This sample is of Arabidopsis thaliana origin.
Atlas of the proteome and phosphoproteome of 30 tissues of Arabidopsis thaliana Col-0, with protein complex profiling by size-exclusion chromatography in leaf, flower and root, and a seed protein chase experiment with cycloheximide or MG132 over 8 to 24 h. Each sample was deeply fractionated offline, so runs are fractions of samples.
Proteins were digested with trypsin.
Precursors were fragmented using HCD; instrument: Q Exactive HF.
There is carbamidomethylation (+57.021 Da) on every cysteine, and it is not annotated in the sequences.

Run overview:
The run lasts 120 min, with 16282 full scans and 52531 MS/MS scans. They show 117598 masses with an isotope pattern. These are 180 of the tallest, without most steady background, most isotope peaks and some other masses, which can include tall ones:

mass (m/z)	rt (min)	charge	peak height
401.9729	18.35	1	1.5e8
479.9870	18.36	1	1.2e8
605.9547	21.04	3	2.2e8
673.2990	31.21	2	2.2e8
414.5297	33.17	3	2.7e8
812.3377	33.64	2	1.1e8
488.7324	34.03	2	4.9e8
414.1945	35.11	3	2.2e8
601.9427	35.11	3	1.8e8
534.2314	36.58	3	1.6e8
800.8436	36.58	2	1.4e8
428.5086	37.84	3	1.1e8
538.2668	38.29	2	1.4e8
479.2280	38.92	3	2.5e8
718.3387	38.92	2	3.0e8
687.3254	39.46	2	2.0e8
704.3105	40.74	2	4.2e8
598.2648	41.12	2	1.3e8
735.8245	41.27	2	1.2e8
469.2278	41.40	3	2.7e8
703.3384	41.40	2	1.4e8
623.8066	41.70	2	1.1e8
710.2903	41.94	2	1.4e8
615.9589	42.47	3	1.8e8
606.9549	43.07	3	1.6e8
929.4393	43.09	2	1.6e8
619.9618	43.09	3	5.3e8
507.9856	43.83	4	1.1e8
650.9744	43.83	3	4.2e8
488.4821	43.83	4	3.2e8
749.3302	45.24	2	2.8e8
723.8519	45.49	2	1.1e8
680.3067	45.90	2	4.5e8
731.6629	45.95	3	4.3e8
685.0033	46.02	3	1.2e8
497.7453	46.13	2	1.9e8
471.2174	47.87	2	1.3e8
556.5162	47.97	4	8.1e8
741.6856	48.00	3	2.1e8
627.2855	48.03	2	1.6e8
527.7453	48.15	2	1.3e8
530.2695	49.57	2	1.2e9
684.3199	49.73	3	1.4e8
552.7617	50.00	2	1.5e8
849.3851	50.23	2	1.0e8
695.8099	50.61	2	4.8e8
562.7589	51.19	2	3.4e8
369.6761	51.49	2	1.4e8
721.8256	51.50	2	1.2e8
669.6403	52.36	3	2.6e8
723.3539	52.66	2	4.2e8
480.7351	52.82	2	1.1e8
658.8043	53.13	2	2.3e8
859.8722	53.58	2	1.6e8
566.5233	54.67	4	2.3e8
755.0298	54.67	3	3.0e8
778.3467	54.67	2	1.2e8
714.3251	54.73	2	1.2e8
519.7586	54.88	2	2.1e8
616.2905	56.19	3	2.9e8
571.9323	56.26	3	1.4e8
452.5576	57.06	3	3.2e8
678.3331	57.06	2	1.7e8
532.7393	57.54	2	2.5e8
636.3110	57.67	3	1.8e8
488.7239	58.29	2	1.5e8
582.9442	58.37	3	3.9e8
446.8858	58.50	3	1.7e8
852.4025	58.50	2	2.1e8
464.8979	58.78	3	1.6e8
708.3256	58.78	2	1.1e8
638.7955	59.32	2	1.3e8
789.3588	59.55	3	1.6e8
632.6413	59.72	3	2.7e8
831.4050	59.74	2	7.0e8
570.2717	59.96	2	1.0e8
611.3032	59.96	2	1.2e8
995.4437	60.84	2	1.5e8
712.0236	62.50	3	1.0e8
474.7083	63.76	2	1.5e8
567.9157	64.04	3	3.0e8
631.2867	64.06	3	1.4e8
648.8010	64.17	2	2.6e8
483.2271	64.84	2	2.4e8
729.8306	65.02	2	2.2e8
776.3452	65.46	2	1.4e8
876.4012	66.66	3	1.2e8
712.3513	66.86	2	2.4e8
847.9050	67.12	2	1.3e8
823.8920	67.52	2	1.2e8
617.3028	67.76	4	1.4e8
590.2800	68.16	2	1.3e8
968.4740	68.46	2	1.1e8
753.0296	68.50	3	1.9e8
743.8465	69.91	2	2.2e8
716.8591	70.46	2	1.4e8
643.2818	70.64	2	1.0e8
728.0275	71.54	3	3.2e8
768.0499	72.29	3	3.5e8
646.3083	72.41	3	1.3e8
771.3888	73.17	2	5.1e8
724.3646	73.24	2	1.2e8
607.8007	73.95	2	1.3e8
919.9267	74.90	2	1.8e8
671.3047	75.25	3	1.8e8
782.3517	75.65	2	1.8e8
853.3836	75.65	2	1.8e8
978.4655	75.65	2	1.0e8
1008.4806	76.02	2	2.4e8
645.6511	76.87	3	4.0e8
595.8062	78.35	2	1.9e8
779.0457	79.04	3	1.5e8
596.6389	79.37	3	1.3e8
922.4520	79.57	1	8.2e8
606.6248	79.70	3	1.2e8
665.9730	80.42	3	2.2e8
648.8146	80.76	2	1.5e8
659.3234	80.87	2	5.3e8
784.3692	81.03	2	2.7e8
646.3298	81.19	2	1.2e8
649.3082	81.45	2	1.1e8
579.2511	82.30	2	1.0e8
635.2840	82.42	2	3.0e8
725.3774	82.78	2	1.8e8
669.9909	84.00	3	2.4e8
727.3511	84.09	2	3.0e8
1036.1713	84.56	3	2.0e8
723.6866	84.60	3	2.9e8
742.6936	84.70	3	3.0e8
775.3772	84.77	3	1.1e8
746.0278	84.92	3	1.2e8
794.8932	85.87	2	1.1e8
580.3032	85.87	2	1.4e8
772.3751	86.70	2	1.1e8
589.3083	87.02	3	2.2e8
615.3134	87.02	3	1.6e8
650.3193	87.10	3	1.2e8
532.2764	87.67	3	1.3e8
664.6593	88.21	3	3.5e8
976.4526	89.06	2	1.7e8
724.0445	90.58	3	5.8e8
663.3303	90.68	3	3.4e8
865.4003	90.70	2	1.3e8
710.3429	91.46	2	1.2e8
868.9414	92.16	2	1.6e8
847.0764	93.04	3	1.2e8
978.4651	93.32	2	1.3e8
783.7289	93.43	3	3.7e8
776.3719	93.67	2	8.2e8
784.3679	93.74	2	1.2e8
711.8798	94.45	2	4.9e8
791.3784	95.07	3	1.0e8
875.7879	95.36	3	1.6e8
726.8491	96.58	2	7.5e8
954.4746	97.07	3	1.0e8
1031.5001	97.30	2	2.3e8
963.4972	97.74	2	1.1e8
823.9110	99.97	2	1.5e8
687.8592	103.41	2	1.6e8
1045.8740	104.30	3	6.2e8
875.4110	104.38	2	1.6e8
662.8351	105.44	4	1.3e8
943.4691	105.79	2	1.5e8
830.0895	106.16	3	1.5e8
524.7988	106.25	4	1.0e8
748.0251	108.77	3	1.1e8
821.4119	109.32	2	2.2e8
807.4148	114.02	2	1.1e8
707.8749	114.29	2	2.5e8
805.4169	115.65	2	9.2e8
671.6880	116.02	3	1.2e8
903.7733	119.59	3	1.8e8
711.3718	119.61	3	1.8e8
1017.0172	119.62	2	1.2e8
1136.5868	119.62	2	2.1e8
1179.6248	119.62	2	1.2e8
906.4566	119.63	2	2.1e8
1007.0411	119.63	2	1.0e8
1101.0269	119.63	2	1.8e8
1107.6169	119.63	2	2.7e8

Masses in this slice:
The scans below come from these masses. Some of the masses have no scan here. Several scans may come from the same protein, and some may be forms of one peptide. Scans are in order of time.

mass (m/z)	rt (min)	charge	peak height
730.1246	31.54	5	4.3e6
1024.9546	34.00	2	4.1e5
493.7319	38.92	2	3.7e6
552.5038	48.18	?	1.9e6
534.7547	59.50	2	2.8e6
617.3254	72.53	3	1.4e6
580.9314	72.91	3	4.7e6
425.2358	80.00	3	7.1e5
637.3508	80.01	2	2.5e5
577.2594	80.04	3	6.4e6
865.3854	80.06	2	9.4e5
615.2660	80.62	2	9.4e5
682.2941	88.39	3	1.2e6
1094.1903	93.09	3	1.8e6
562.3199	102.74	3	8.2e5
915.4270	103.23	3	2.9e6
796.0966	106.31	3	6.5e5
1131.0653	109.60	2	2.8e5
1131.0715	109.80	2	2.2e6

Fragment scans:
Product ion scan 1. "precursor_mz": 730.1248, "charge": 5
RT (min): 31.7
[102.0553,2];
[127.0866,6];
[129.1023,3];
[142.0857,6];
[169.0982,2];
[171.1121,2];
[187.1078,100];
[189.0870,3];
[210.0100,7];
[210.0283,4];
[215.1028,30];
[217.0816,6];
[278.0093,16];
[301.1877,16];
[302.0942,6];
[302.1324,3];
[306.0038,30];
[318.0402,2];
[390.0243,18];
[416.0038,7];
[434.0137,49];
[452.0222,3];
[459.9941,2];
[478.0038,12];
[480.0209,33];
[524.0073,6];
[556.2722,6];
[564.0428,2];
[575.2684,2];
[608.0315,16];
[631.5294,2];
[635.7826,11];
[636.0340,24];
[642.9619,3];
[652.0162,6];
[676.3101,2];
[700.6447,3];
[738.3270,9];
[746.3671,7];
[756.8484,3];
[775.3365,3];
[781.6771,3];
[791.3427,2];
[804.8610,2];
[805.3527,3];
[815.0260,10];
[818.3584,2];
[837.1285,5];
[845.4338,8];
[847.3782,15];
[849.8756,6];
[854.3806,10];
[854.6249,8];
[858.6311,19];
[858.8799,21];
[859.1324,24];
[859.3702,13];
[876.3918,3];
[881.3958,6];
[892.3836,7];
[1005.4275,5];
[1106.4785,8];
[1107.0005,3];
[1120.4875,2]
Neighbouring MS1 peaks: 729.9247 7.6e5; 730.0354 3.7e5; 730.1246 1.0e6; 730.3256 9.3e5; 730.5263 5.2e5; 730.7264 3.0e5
Peak labels:
ion	m/z
imm. E	102.0553
y1-H2O	129.1023
a2	187.1078
b2	215.1028
y3	301.1877
b3	302.1324
y10^2+	556.2722
y18^3+	642.9619
y21^3+	738.3270
y7	746.3671
y14^2+	756.8484
y23^3+	815.0260
y8	845.4338
y24^3+	847.3782
b8-NH3	859.3702
b8	876.3918
b9	1005.4275
b10	1106.4785
y21^2+	1107.0005
Candidate peptides:
1. DVSETSKEETPTENGDDNGKTNGEHEVTTQDGPK at M+1 0.75
2. DVSETSKEETPTEN(deam)GDDNGKTNGEHEVTTQDGPK 0.05
3. DVSETSKEETPTENGDDN(deam)GKTNGEHEVTTQDGPK 0.05
A deamidated peptide is hard to tell from a heavier isotope of the unmodified one.

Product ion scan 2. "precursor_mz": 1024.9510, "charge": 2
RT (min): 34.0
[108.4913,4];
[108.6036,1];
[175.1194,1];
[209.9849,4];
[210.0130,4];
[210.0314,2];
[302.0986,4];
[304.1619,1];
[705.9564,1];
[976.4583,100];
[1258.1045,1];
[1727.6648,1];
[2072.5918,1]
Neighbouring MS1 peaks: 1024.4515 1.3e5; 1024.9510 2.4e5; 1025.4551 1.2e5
Peak labels:
ion	m/z
y1	175.1194
y2	304.1619
y7	976.4583
Candidate peptides:
1. DWDSEPKQSFKM(ox)SYER 0.60

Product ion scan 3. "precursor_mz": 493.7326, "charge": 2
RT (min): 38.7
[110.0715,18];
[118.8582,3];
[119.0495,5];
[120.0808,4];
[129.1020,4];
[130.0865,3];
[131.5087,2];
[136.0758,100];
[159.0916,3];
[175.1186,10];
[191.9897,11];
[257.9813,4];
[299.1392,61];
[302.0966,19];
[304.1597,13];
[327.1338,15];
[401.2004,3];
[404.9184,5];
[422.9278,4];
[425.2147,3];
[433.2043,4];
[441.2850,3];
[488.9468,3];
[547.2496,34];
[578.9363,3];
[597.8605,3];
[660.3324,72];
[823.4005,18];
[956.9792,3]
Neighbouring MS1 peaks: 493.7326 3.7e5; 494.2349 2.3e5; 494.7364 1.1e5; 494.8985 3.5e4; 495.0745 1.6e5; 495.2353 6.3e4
Peak labels:
ion	m/z
imm. Y	136.0758
y1	175.1186
a2	299.1392
y2	304.1597
b2	327.1338
y3	433.2043
y4	547.2496
y5	660.3324
y6	823.4005
Candidate peptides:
1. YYINEER 0.99

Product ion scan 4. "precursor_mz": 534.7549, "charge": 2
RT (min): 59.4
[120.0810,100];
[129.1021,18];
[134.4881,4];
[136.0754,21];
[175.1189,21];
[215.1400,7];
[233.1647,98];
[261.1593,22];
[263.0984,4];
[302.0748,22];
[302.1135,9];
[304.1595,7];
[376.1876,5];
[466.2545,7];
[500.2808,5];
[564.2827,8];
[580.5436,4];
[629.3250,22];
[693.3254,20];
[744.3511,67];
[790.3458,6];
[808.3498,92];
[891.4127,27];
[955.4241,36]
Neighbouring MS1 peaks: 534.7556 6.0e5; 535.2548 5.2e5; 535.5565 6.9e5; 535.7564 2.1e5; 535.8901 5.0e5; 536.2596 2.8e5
Peak labels:
ion	m/z
imm. F	120.0810
y1	175.1189
a2	233.1647
b2	261.1593
y2	304.1595
b3	376.1876
y4-CH4SO	500.2808
y4	564.2827
y5-CH4SO	629.3250
y5	693.3254
y6-CH4SO	744.3511
y6-H2O	790.3458
y6	808.3498
y7	955.4241
Candidate peptides:
1. LFDEM(ox)LER 0.99

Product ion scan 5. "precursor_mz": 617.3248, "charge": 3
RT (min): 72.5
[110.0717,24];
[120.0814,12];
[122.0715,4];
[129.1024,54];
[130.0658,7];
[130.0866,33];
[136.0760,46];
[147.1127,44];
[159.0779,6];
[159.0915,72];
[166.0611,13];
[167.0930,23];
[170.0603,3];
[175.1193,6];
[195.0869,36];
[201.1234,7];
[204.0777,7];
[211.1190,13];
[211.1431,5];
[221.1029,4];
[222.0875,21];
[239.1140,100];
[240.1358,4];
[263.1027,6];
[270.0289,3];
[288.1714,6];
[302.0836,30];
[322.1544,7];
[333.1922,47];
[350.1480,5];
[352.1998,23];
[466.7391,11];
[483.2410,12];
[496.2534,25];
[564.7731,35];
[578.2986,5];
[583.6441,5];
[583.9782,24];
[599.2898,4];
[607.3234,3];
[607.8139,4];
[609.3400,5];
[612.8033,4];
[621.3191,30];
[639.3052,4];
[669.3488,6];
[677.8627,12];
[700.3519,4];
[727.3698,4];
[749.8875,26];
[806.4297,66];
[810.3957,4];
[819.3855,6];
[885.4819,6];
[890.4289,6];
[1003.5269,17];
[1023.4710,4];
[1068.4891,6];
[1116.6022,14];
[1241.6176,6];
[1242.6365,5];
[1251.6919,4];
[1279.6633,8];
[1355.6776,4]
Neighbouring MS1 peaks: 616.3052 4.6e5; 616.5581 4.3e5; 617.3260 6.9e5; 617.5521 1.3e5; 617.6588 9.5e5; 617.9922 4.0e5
Peak labels:
ion	m/z
imm. H	110.0717
y1-H2O	129.1024
y1-NH3	130.0866
imm. Y	136.0760
y1	147.1127
imm. W	159.0915
a2	211.1190
b2-H2O	221.1029
b2	239.1140
YW-CO internal	322.1544
y2	333.1922
YW internal	350.1480
b3	352.1998
b8^2+	483.2410
y3	496.2534
b9^2+	564.7731
y13^3+	583.6441
y4	609.3400
b10-NH3^2+	612.8033
b10^2+	621.3191
b11-NH3^2+	669.3488
b11^2+	677.8627
y10^2+	700.3519
y11^2+	749.8875
y12^2+	806.4297
y6	885.4819
b10	1241.6176
Candidate peptides:
1. THLVNREDYIIYWK 0.99

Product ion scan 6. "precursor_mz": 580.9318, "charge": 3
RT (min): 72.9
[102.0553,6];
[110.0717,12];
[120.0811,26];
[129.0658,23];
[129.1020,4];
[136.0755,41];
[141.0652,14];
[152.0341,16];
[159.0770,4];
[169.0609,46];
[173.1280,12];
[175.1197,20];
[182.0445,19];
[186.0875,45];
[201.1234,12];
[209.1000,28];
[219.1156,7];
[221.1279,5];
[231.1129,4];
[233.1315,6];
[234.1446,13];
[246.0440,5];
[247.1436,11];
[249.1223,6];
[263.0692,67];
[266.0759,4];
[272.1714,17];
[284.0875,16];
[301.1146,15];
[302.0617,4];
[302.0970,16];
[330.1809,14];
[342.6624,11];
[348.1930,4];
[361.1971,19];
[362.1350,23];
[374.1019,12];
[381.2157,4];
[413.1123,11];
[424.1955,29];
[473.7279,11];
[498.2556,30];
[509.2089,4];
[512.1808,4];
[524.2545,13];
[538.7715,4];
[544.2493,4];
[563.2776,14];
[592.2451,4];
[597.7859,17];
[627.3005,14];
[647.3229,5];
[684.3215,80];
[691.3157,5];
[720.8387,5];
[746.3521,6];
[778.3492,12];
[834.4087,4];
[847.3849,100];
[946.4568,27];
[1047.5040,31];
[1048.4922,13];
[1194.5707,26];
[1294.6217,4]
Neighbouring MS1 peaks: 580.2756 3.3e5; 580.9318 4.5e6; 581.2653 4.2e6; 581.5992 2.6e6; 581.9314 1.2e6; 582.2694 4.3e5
Peak labels:
ion	m/z
imm. E	102.0553
imm. H	110.0717
imm. F	120.0811
imm. Y	136.0755
b2-NH3	169.0609
TV-CO internal	173.1280
y1	175.1197
b2	186.0875
TV internal	201.1234
FT-CO internal	221.1279
FT-H2O internal	231.1129
VF internal	247.1436
FT internal	249.1223
DM(ox) internal	263.0692
b3-NH3	284.0875
b3	301.1146
VFT-H2O internal	330.1809
y5^2+	342.6624
VFT internal	348.1930
y2	361.1971
y6^2+	424.1955
y7^2+	473.7279
y3	498.2556
DM(ox)VF internal	509.2089
y8^2+	524.2545
y9^2+	597.7859
y4	627.3005
y10^2+	647.3229
y5	684.3215
y11^2+	720.8387
y12-CH4SO^2+	746.3521
y12^2+	778.3492
y6	847.3849
y7	946.4568
y8	1047.5040
y9	1194.5707
Candidate peptides:
1. GQDM(ox)VFTVYGEHWR 0.99

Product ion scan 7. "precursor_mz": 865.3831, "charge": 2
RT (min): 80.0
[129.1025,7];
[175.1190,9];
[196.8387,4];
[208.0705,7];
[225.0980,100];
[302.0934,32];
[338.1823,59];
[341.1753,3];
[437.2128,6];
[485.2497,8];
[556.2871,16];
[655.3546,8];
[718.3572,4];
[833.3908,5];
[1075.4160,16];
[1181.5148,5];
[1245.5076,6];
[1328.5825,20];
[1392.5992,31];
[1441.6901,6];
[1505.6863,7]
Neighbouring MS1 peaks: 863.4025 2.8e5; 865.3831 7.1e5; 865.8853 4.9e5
Peak labels:
ion	m/z
y1	175.1190
b2	225.0980
b3	338.1823
y3	437.2128
b4	485.2497
b5	556.2871
b6	655.3546
parent-CH4SO^2+	833.3908
y8	1075.4160
y10-CH4SO	1181.5148
y10	1245.5076
y11-CH4SO	1328.5825
y11	1392.5992
y12	1505.6863
Candidate peptides:
1. SHIFAVNM(ox)FDDFDR 0.99

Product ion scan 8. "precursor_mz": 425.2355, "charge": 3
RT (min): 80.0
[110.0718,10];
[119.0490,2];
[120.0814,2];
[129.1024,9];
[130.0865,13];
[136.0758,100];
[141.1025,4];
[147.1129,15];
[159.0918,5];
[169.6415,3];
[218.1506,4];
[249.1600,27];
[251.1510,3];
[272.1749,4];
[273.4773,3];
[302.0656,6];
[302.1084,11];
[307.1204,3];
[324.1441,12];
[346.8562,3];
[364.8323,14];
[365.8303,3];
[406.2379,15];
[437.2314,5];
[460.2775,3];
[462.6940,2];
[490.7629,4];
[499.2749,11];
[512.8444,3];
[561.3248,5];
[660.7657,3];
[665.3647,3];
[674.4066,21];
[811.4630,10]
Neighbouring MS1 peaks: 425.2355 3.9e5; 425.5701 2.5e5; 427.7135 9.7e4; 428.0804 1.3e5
Peak labels:
ion	m/z
imm. H	110.0718
y1-H2O	129.1024
y1-NH3	130.0865
imm. Y	136.0758
y1	147.1129
imm. W	159.0918
y2	218.1506
a2	249.1600
HL internal	251.1510
WH internal	324.1441
y7^2+	406.2379
LWH internal	437.2314
y4	460.2775
y8-NH3^2+	490.7629
y8^2+	499.2749
y5	561.3248
y6	674.4066
y7	811.4630
Candidate peptides:
1. YLWHLTELAK 0.99

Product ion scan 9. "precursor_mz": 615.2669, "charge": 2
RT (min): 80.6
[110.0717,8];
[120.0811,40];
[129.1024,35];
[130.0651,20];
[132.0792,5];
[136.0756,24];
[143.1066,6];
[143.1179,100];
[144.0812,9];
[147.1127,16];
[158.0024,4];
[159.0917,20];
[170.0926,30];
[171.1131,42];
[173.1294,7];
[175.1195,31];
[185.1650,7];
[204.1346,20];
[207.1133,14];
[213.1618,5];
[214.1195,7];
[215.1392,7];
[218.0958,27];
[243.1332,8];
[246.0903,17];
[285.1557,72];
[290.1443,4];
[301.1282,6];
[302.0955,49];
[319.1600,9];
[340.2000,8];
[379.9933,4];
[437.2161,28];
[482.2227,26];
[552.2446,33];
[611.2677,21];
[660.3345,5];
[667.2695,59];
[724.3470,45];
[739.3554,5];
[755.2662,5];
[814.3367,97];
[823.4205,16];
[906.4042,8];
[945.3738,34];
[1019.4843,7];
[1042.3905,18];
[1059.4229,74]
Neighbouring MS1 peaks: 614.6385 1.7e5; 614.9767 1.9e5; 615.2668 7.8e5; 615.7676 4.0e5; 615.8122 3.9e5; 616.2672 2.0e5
Peak labels:
ion	m/z
imm. F	120.0811
a2	143.1179
b2	171.1131
y1	175.1195
VN internal	214.1195
NM-CO internal	218.0958
NM internal	246.0903
b3	285.1557
y2	290.1443
y3	437.2161
y4	552.2446
y5	667.2695
y6	814.3367
y7	945.3738
y8-NH3	1042.3905
y8	1059.4229
Candidate peptides:
1. AVNMFDDFDR 0.99

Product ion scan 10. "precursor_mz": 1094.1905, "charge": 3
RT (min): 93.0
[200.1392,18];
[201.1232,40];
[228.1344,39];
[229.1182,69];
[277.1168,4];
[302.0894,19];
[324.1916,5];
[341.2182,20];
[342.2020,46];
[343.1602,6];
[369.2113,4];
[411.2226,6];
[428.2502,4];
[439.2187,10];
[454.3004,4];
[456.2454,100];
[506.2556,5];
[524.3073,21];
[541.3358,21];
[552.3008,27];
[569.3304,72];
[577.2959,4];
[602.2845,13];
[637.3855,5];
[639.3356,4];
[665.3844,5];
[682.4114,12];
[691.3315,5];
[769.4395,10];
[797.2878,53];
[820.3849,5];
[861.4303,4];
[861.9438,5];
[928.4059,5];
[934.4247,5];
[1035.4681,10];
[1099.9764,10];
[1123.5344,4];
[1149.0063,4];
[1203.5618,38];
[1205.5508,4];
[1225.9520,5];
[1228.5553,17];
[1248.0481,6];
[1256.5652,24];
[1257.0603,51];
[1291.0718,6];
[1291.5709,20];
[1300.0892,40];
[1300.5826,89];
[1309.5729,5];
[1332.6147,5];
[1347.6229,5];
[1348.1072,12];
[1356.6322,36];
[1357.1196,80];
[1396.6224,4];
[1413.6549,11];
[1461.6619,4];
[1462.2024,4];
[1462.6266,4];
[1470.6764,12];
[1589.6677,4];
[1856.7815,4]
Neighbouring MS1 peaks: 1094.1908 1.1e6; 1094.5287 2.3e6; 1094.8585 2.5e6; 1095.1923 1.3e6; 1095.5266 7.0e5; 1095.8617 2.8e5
Peak labels:
ion	m/z
LN-CO internal	200.1392
a2	201.1232
LN internal	228.1344
b2	229.1182
b3-H2O	324.1916
LLN internal	341.2182
b3	342.2020
VEN internal	343.1602
a4	428.2502
b4-NH3	439.2187
LLNI internal	454.3004
b4	456.2454
y5	506.2556
a5	541.3358
b5-NH3	552.3008
b5	569.3304
y6	577.2959
y12^2+	602.2845
b6-NH3	665.3844
b6	682.4114
y7	691.3315
b7	769.4395
y8	820.3849
y17^2+	928.4059
y9	934.4247
y10	1035.4681
b21^2+	1123.5344
y21^2+	1149.0063
y12	1203.5618
y24-NH3^2+	1248.0481
y24^2+	1256.5652
y24^2+ isotope	1257.0603
y25-H2O^2+	1291.0718
y25-NH3^2+	1291.5709
y25^2+	1300.0892
y25^2+ isotope	1300.5826
y13	1332.6147
y26-H2O^2+	1347.6229
y26-NH3^2+	1348.1072
y26^2+	1356.6322
y14	1461.6619
Candidate peptides:
1. DLLNILSGGTVENVHEQEEPATNENASNASK 0.99

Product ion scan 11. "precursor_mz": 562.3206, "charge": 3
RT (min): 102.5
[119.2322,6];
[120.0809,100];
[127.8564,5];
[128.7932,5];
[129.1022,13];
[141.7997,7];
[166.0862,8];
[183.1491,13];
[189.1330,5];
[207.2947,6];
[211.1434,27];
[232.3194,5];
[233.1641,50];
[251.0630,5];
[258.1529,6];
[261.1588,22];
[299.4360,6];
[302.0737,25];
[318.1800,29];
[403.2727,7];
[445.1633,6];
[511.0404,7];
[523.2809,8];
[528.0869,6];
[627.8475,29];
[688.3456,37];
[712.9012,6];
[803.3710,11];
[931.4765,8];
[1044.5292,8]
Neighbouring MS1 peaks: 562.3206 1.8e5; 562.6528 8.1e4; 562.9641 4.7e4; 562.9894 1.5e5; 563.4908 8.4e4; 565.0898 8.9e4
Peak labels:
ion	m/z
imm. F	120.0809
LP-CO internal	183.1491
LP internal	211.1434
a2	233.1641
b2	261.1588
b3	318.1800
y11^2+	627.8475
y6	688.3456
y13^2+	712.9012
y7	803.3710
Candidate peptides:
1. FLGLPLLKDPDMVAR 0.90

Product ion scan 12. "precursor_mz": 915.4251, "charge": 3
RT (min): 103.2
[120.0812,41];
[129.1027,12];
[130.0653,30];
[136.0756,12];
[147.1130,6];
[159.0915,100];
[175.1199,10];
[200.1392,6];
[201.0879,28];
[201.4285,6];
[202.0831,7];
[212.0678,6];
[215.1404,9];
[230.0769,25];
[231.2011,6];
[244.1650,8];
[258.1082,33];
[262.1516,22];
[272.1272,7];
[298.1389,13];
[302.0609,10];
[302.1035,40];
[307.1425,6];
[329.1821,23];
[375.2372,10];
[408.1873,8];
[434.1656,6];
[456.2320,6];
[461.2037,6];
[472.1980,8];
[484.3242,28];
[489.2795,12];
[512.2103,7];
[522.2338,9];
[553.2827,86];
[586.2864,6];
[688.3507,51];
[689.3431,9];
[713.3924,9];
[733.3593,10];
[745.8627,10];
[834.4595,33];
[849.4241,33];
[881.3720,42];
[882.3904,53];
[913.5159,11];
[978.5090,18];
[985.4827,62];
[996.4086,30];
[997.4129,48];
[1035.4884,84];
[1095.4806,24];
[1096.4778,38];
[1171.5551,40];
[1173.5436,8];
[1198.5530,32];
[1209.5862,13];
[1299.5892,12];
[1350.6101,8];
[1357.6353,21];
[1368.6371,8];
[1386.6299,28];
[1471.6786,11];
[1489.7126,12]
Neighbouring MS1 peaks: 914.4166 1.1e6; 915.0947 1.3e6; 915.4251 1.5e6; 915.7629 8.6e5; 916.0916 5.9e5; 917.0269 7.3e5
Peak labels:
ion	m/z
imm. Y	136.0756
imm. W	159.0915
y1	175.1199
y2	262.1516
PAE internal	298.1389
y3	375.2372
DTML internal	461.2037
y4	489.2795
b10^2+	586.2864
b6	688.3507
y7	849.4241
b9	985.4827
y9	1035.4884
b10	1171.5551
y10	1198.5530
y11	1299.5892
b11	1357.6353
y12-H2O	1368.6371
y12	1386.6299
Candidate peptides:
1. ARDTMLPAEWWSTYGESCLNLSR at M+1 0.99

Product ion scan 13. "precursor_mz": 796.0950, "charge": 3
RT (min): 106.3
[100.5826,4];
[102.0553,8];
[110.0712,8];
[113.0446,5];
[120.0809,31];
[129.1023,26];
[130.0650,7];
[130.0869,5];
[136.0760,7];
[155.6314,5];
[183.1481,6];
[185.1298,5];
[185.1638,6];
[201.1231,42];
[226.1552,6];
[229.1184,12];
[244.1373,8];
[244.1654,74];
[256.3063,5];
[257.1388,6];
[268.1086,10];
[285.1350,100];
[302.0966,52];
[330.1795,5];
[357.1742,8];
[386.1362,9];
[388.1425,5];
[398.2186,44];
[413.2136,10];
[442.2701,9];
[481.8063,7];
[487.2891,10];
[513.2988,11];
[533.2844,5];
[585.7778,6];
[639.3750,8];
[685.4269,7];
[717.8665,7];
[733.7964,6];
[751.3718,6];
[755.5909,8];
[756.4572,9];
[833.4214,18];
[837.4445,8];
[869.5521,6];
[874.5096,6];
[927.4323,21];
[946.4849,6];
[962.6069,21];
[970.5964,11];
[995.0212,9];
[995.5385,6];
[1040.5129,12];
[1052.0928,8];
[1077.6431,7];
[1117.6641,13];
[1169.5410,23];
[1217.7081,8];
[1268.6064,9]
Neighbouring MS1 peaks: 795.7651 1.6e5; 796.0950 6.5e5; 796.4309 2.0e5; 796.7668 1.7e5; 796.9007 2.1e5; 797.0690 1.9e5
Peak labels:
ion	m/z
imm. E	102.0553
imm. H	110.0712
imm. F	120.0809
y1-H2O	129.1023
y1-NH3	130.0869
LA internal	185.1298
DI-CO internal	201.1231
y2-H2O	226.1552
DI internal	229.1184
y2	244.1654
a2	257.1388
b2	285.1350
EDG internal	302.0966
b3	398.2186
VDKV internal	442.2701
y6	685.4269
y7	756.4572
y8	869.5521
b8	927.4323
y9	970.5964
b9	1040.5129
y10	1117.6641
b10	1169.5410
b11	1268.6064
Candidate peptides:
1. FHILEDGDIEVFTLAVDKVPK at M+1 0.99

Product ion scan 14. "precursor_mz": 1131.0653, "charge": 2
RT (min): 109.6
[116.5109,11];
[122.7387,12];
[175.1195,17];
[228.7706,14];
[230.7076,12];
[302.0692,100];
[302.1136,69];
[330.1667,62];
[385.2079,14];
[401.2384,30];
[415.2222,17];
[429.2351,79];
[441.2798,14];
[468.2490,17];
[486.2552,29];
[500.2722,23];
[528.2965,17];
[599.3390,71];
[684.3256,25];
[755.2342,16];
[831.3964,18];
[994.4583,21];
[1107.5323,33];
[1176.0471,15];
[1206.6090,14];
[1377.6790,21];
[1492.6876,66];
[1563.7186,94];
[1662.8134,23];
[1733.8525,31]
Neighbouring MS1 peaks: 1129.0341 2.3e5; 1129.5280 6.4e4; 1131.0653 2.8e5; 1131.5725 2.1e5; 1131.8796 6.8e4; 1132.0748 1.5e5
Peak labels:
ion	m/z
b3	330.1667
DVVA internal	385.2079
a4	401.2384
TDVV internal	415.2222
b4	429.2351
y4	468.2490
b5	528.2965
b6	599.3390
y6	684.3256
y7	831.3964
y8	994.4583
y9	1107.5323
y10	1206.6090
y12	1377.6790
y13	1492.6876
y14	1563.7186
y15	1662.8134
y16	1733.8525
Candidate peptides:
1. LTDVVAVADNGVLYFTDASYK 0.99

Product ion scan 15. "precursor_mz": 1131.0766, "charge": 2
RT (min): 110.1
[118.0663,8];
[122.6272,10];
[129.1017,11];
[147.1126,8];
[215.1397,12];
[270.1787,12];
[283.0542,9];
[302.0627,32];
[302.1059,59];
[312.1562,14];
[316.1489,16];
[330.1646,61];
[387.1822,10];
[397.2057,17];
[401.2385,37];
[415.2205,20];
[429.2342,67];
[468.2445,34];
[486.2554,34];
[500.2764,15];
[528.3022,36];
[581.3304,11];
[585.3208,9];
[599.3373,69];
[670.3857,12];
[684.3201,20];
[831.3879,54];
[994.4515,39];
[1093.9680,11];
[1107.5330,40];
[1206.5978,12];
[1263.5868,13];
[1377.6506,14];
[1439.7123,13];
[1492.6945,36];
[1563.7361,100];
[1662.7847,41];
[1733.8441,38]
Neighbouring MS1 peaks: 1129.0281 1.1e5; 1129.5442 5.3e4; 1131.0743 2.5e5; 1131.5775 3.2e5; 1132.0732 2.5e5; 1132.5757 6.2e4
Same precursor as scan 14. Recurring here: scan 14's y8, y9, y10, y12, y13, y14, y15 and y16.
Peak labels:
ion	m/z
y1-H2O	129.1017
y1	147.1126
b2	215.1397
VVA internal	270.1787
b3-H2O	312.1562
TDV internal	316.1489
b3	330.1646
y3	397.2057
a4	401.2385
TDVV internal	415.2205
b4	429.2342
y4	468.2445
b5	528.3022
b6-H2O	581.3304
b6	599.3373
y6	684.3201
y7	831.3879
y8	994.4515
y9	1107.5330
y10	1206.5978
y12	1377.6506
y13	1492.6945
y14	1563.7361
y15	1662.7847
y16	1733.8441
Candidate peptides:
1. LTDVVAVADNGVLYFTDASYK 0.90

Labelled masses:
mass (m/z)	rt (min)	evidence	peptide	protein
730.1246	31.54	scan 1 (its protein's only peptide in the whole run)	DVSETSKEETPTENGDDNGKTNGEHEVTTQDGPK at M+1 (uncertain)	At5g15810 (rests on one peptide)
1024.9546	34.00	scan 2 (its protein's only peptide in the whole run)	DWDSEPKQSFKM(ox)SYER (uncertain)	Calcineurin-like metallo-phosphoesterase superfamily protein (F4JPS4), if the peptide is right (rests on one peptide)
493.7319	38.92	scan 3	YYINEER	SSL5
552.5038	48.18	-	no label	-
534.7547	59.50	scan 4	LFDEM(ox)LER	P67
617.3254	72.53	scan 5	THLVNREDYIIYWK	hypothetical protein (A0A7G2F313)
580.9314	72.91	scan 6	GQDM(ox)VFTVYGEHWR	CYP73A5
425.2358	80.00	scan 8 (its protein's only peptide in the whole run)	YLWHLTELAK	hypothetical protein (A0A7G2FBA6) (rests on one peptide)
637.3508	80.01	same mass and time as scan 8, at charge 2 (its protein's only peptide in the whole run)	YLWHLTELAK	hypothetical protein (A0A7G2FBA6) (rests on one peptide)
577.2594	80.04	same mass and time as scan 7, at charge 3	SHIFAVNM(ox)FDDFDR	TIF3B1
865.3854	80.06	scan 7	SHIFAVNM(ox)FDDFDR	TIF3B1
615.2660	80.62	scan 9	AVNMFDDFDR	TIF3B1
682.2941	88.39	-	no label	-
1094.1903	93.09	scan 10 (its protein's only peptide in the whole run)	DLLNILSGGTVENVHEQEEPATNENASNASK	TAFII55 protein conserved region domain-containing protein (A0A5S9WMI4) (rests on one peptide)
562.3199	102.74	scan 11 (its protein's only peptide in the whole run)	FLGLPLLKDPDMVAR	At2g43610 (rests on one peptide)
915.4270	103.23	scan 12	ARDTMLPAEWWSTYGESCLNLSR at M+1	hypothetical protein (A0A7G2F313)
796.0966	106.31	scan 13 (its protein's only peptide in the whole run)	FHILEDGDIEVFTLAVDKVPK at M+1	Calcineurin-like metallo-phosphoesterase superfamily protein (F4JPS4) (rests on one peptide)
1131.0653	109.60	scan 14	LTDVVAVADNGVLYFTDASYK	SSL5
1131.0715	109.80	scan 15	LTDVVAVADNGVLYFTDASYK	SSL5

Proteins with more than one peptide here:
- Scans 3, 14 and 15: 2 peptides of Protein STRICTOSIDINE SYNTHASE-LIKE 5 (SSL5, Q9CAZ7). These scans cover residues 159-179 and 243-249 of its 371 residues.
- Scans 5 and 12: 2 peptides of hypothetical protein (AT9943_LOCUS15640, A0A7G2F313). These scans cover residues 509-522 and 602-624 of its 1003 residues.
- Scans 7 and 9: 2 peptides of Eukaryotic translation initiation factor 3 subunit B (TIF3B1, Q9C5Z1). These scans cover residues 133-146 of its 712 residues.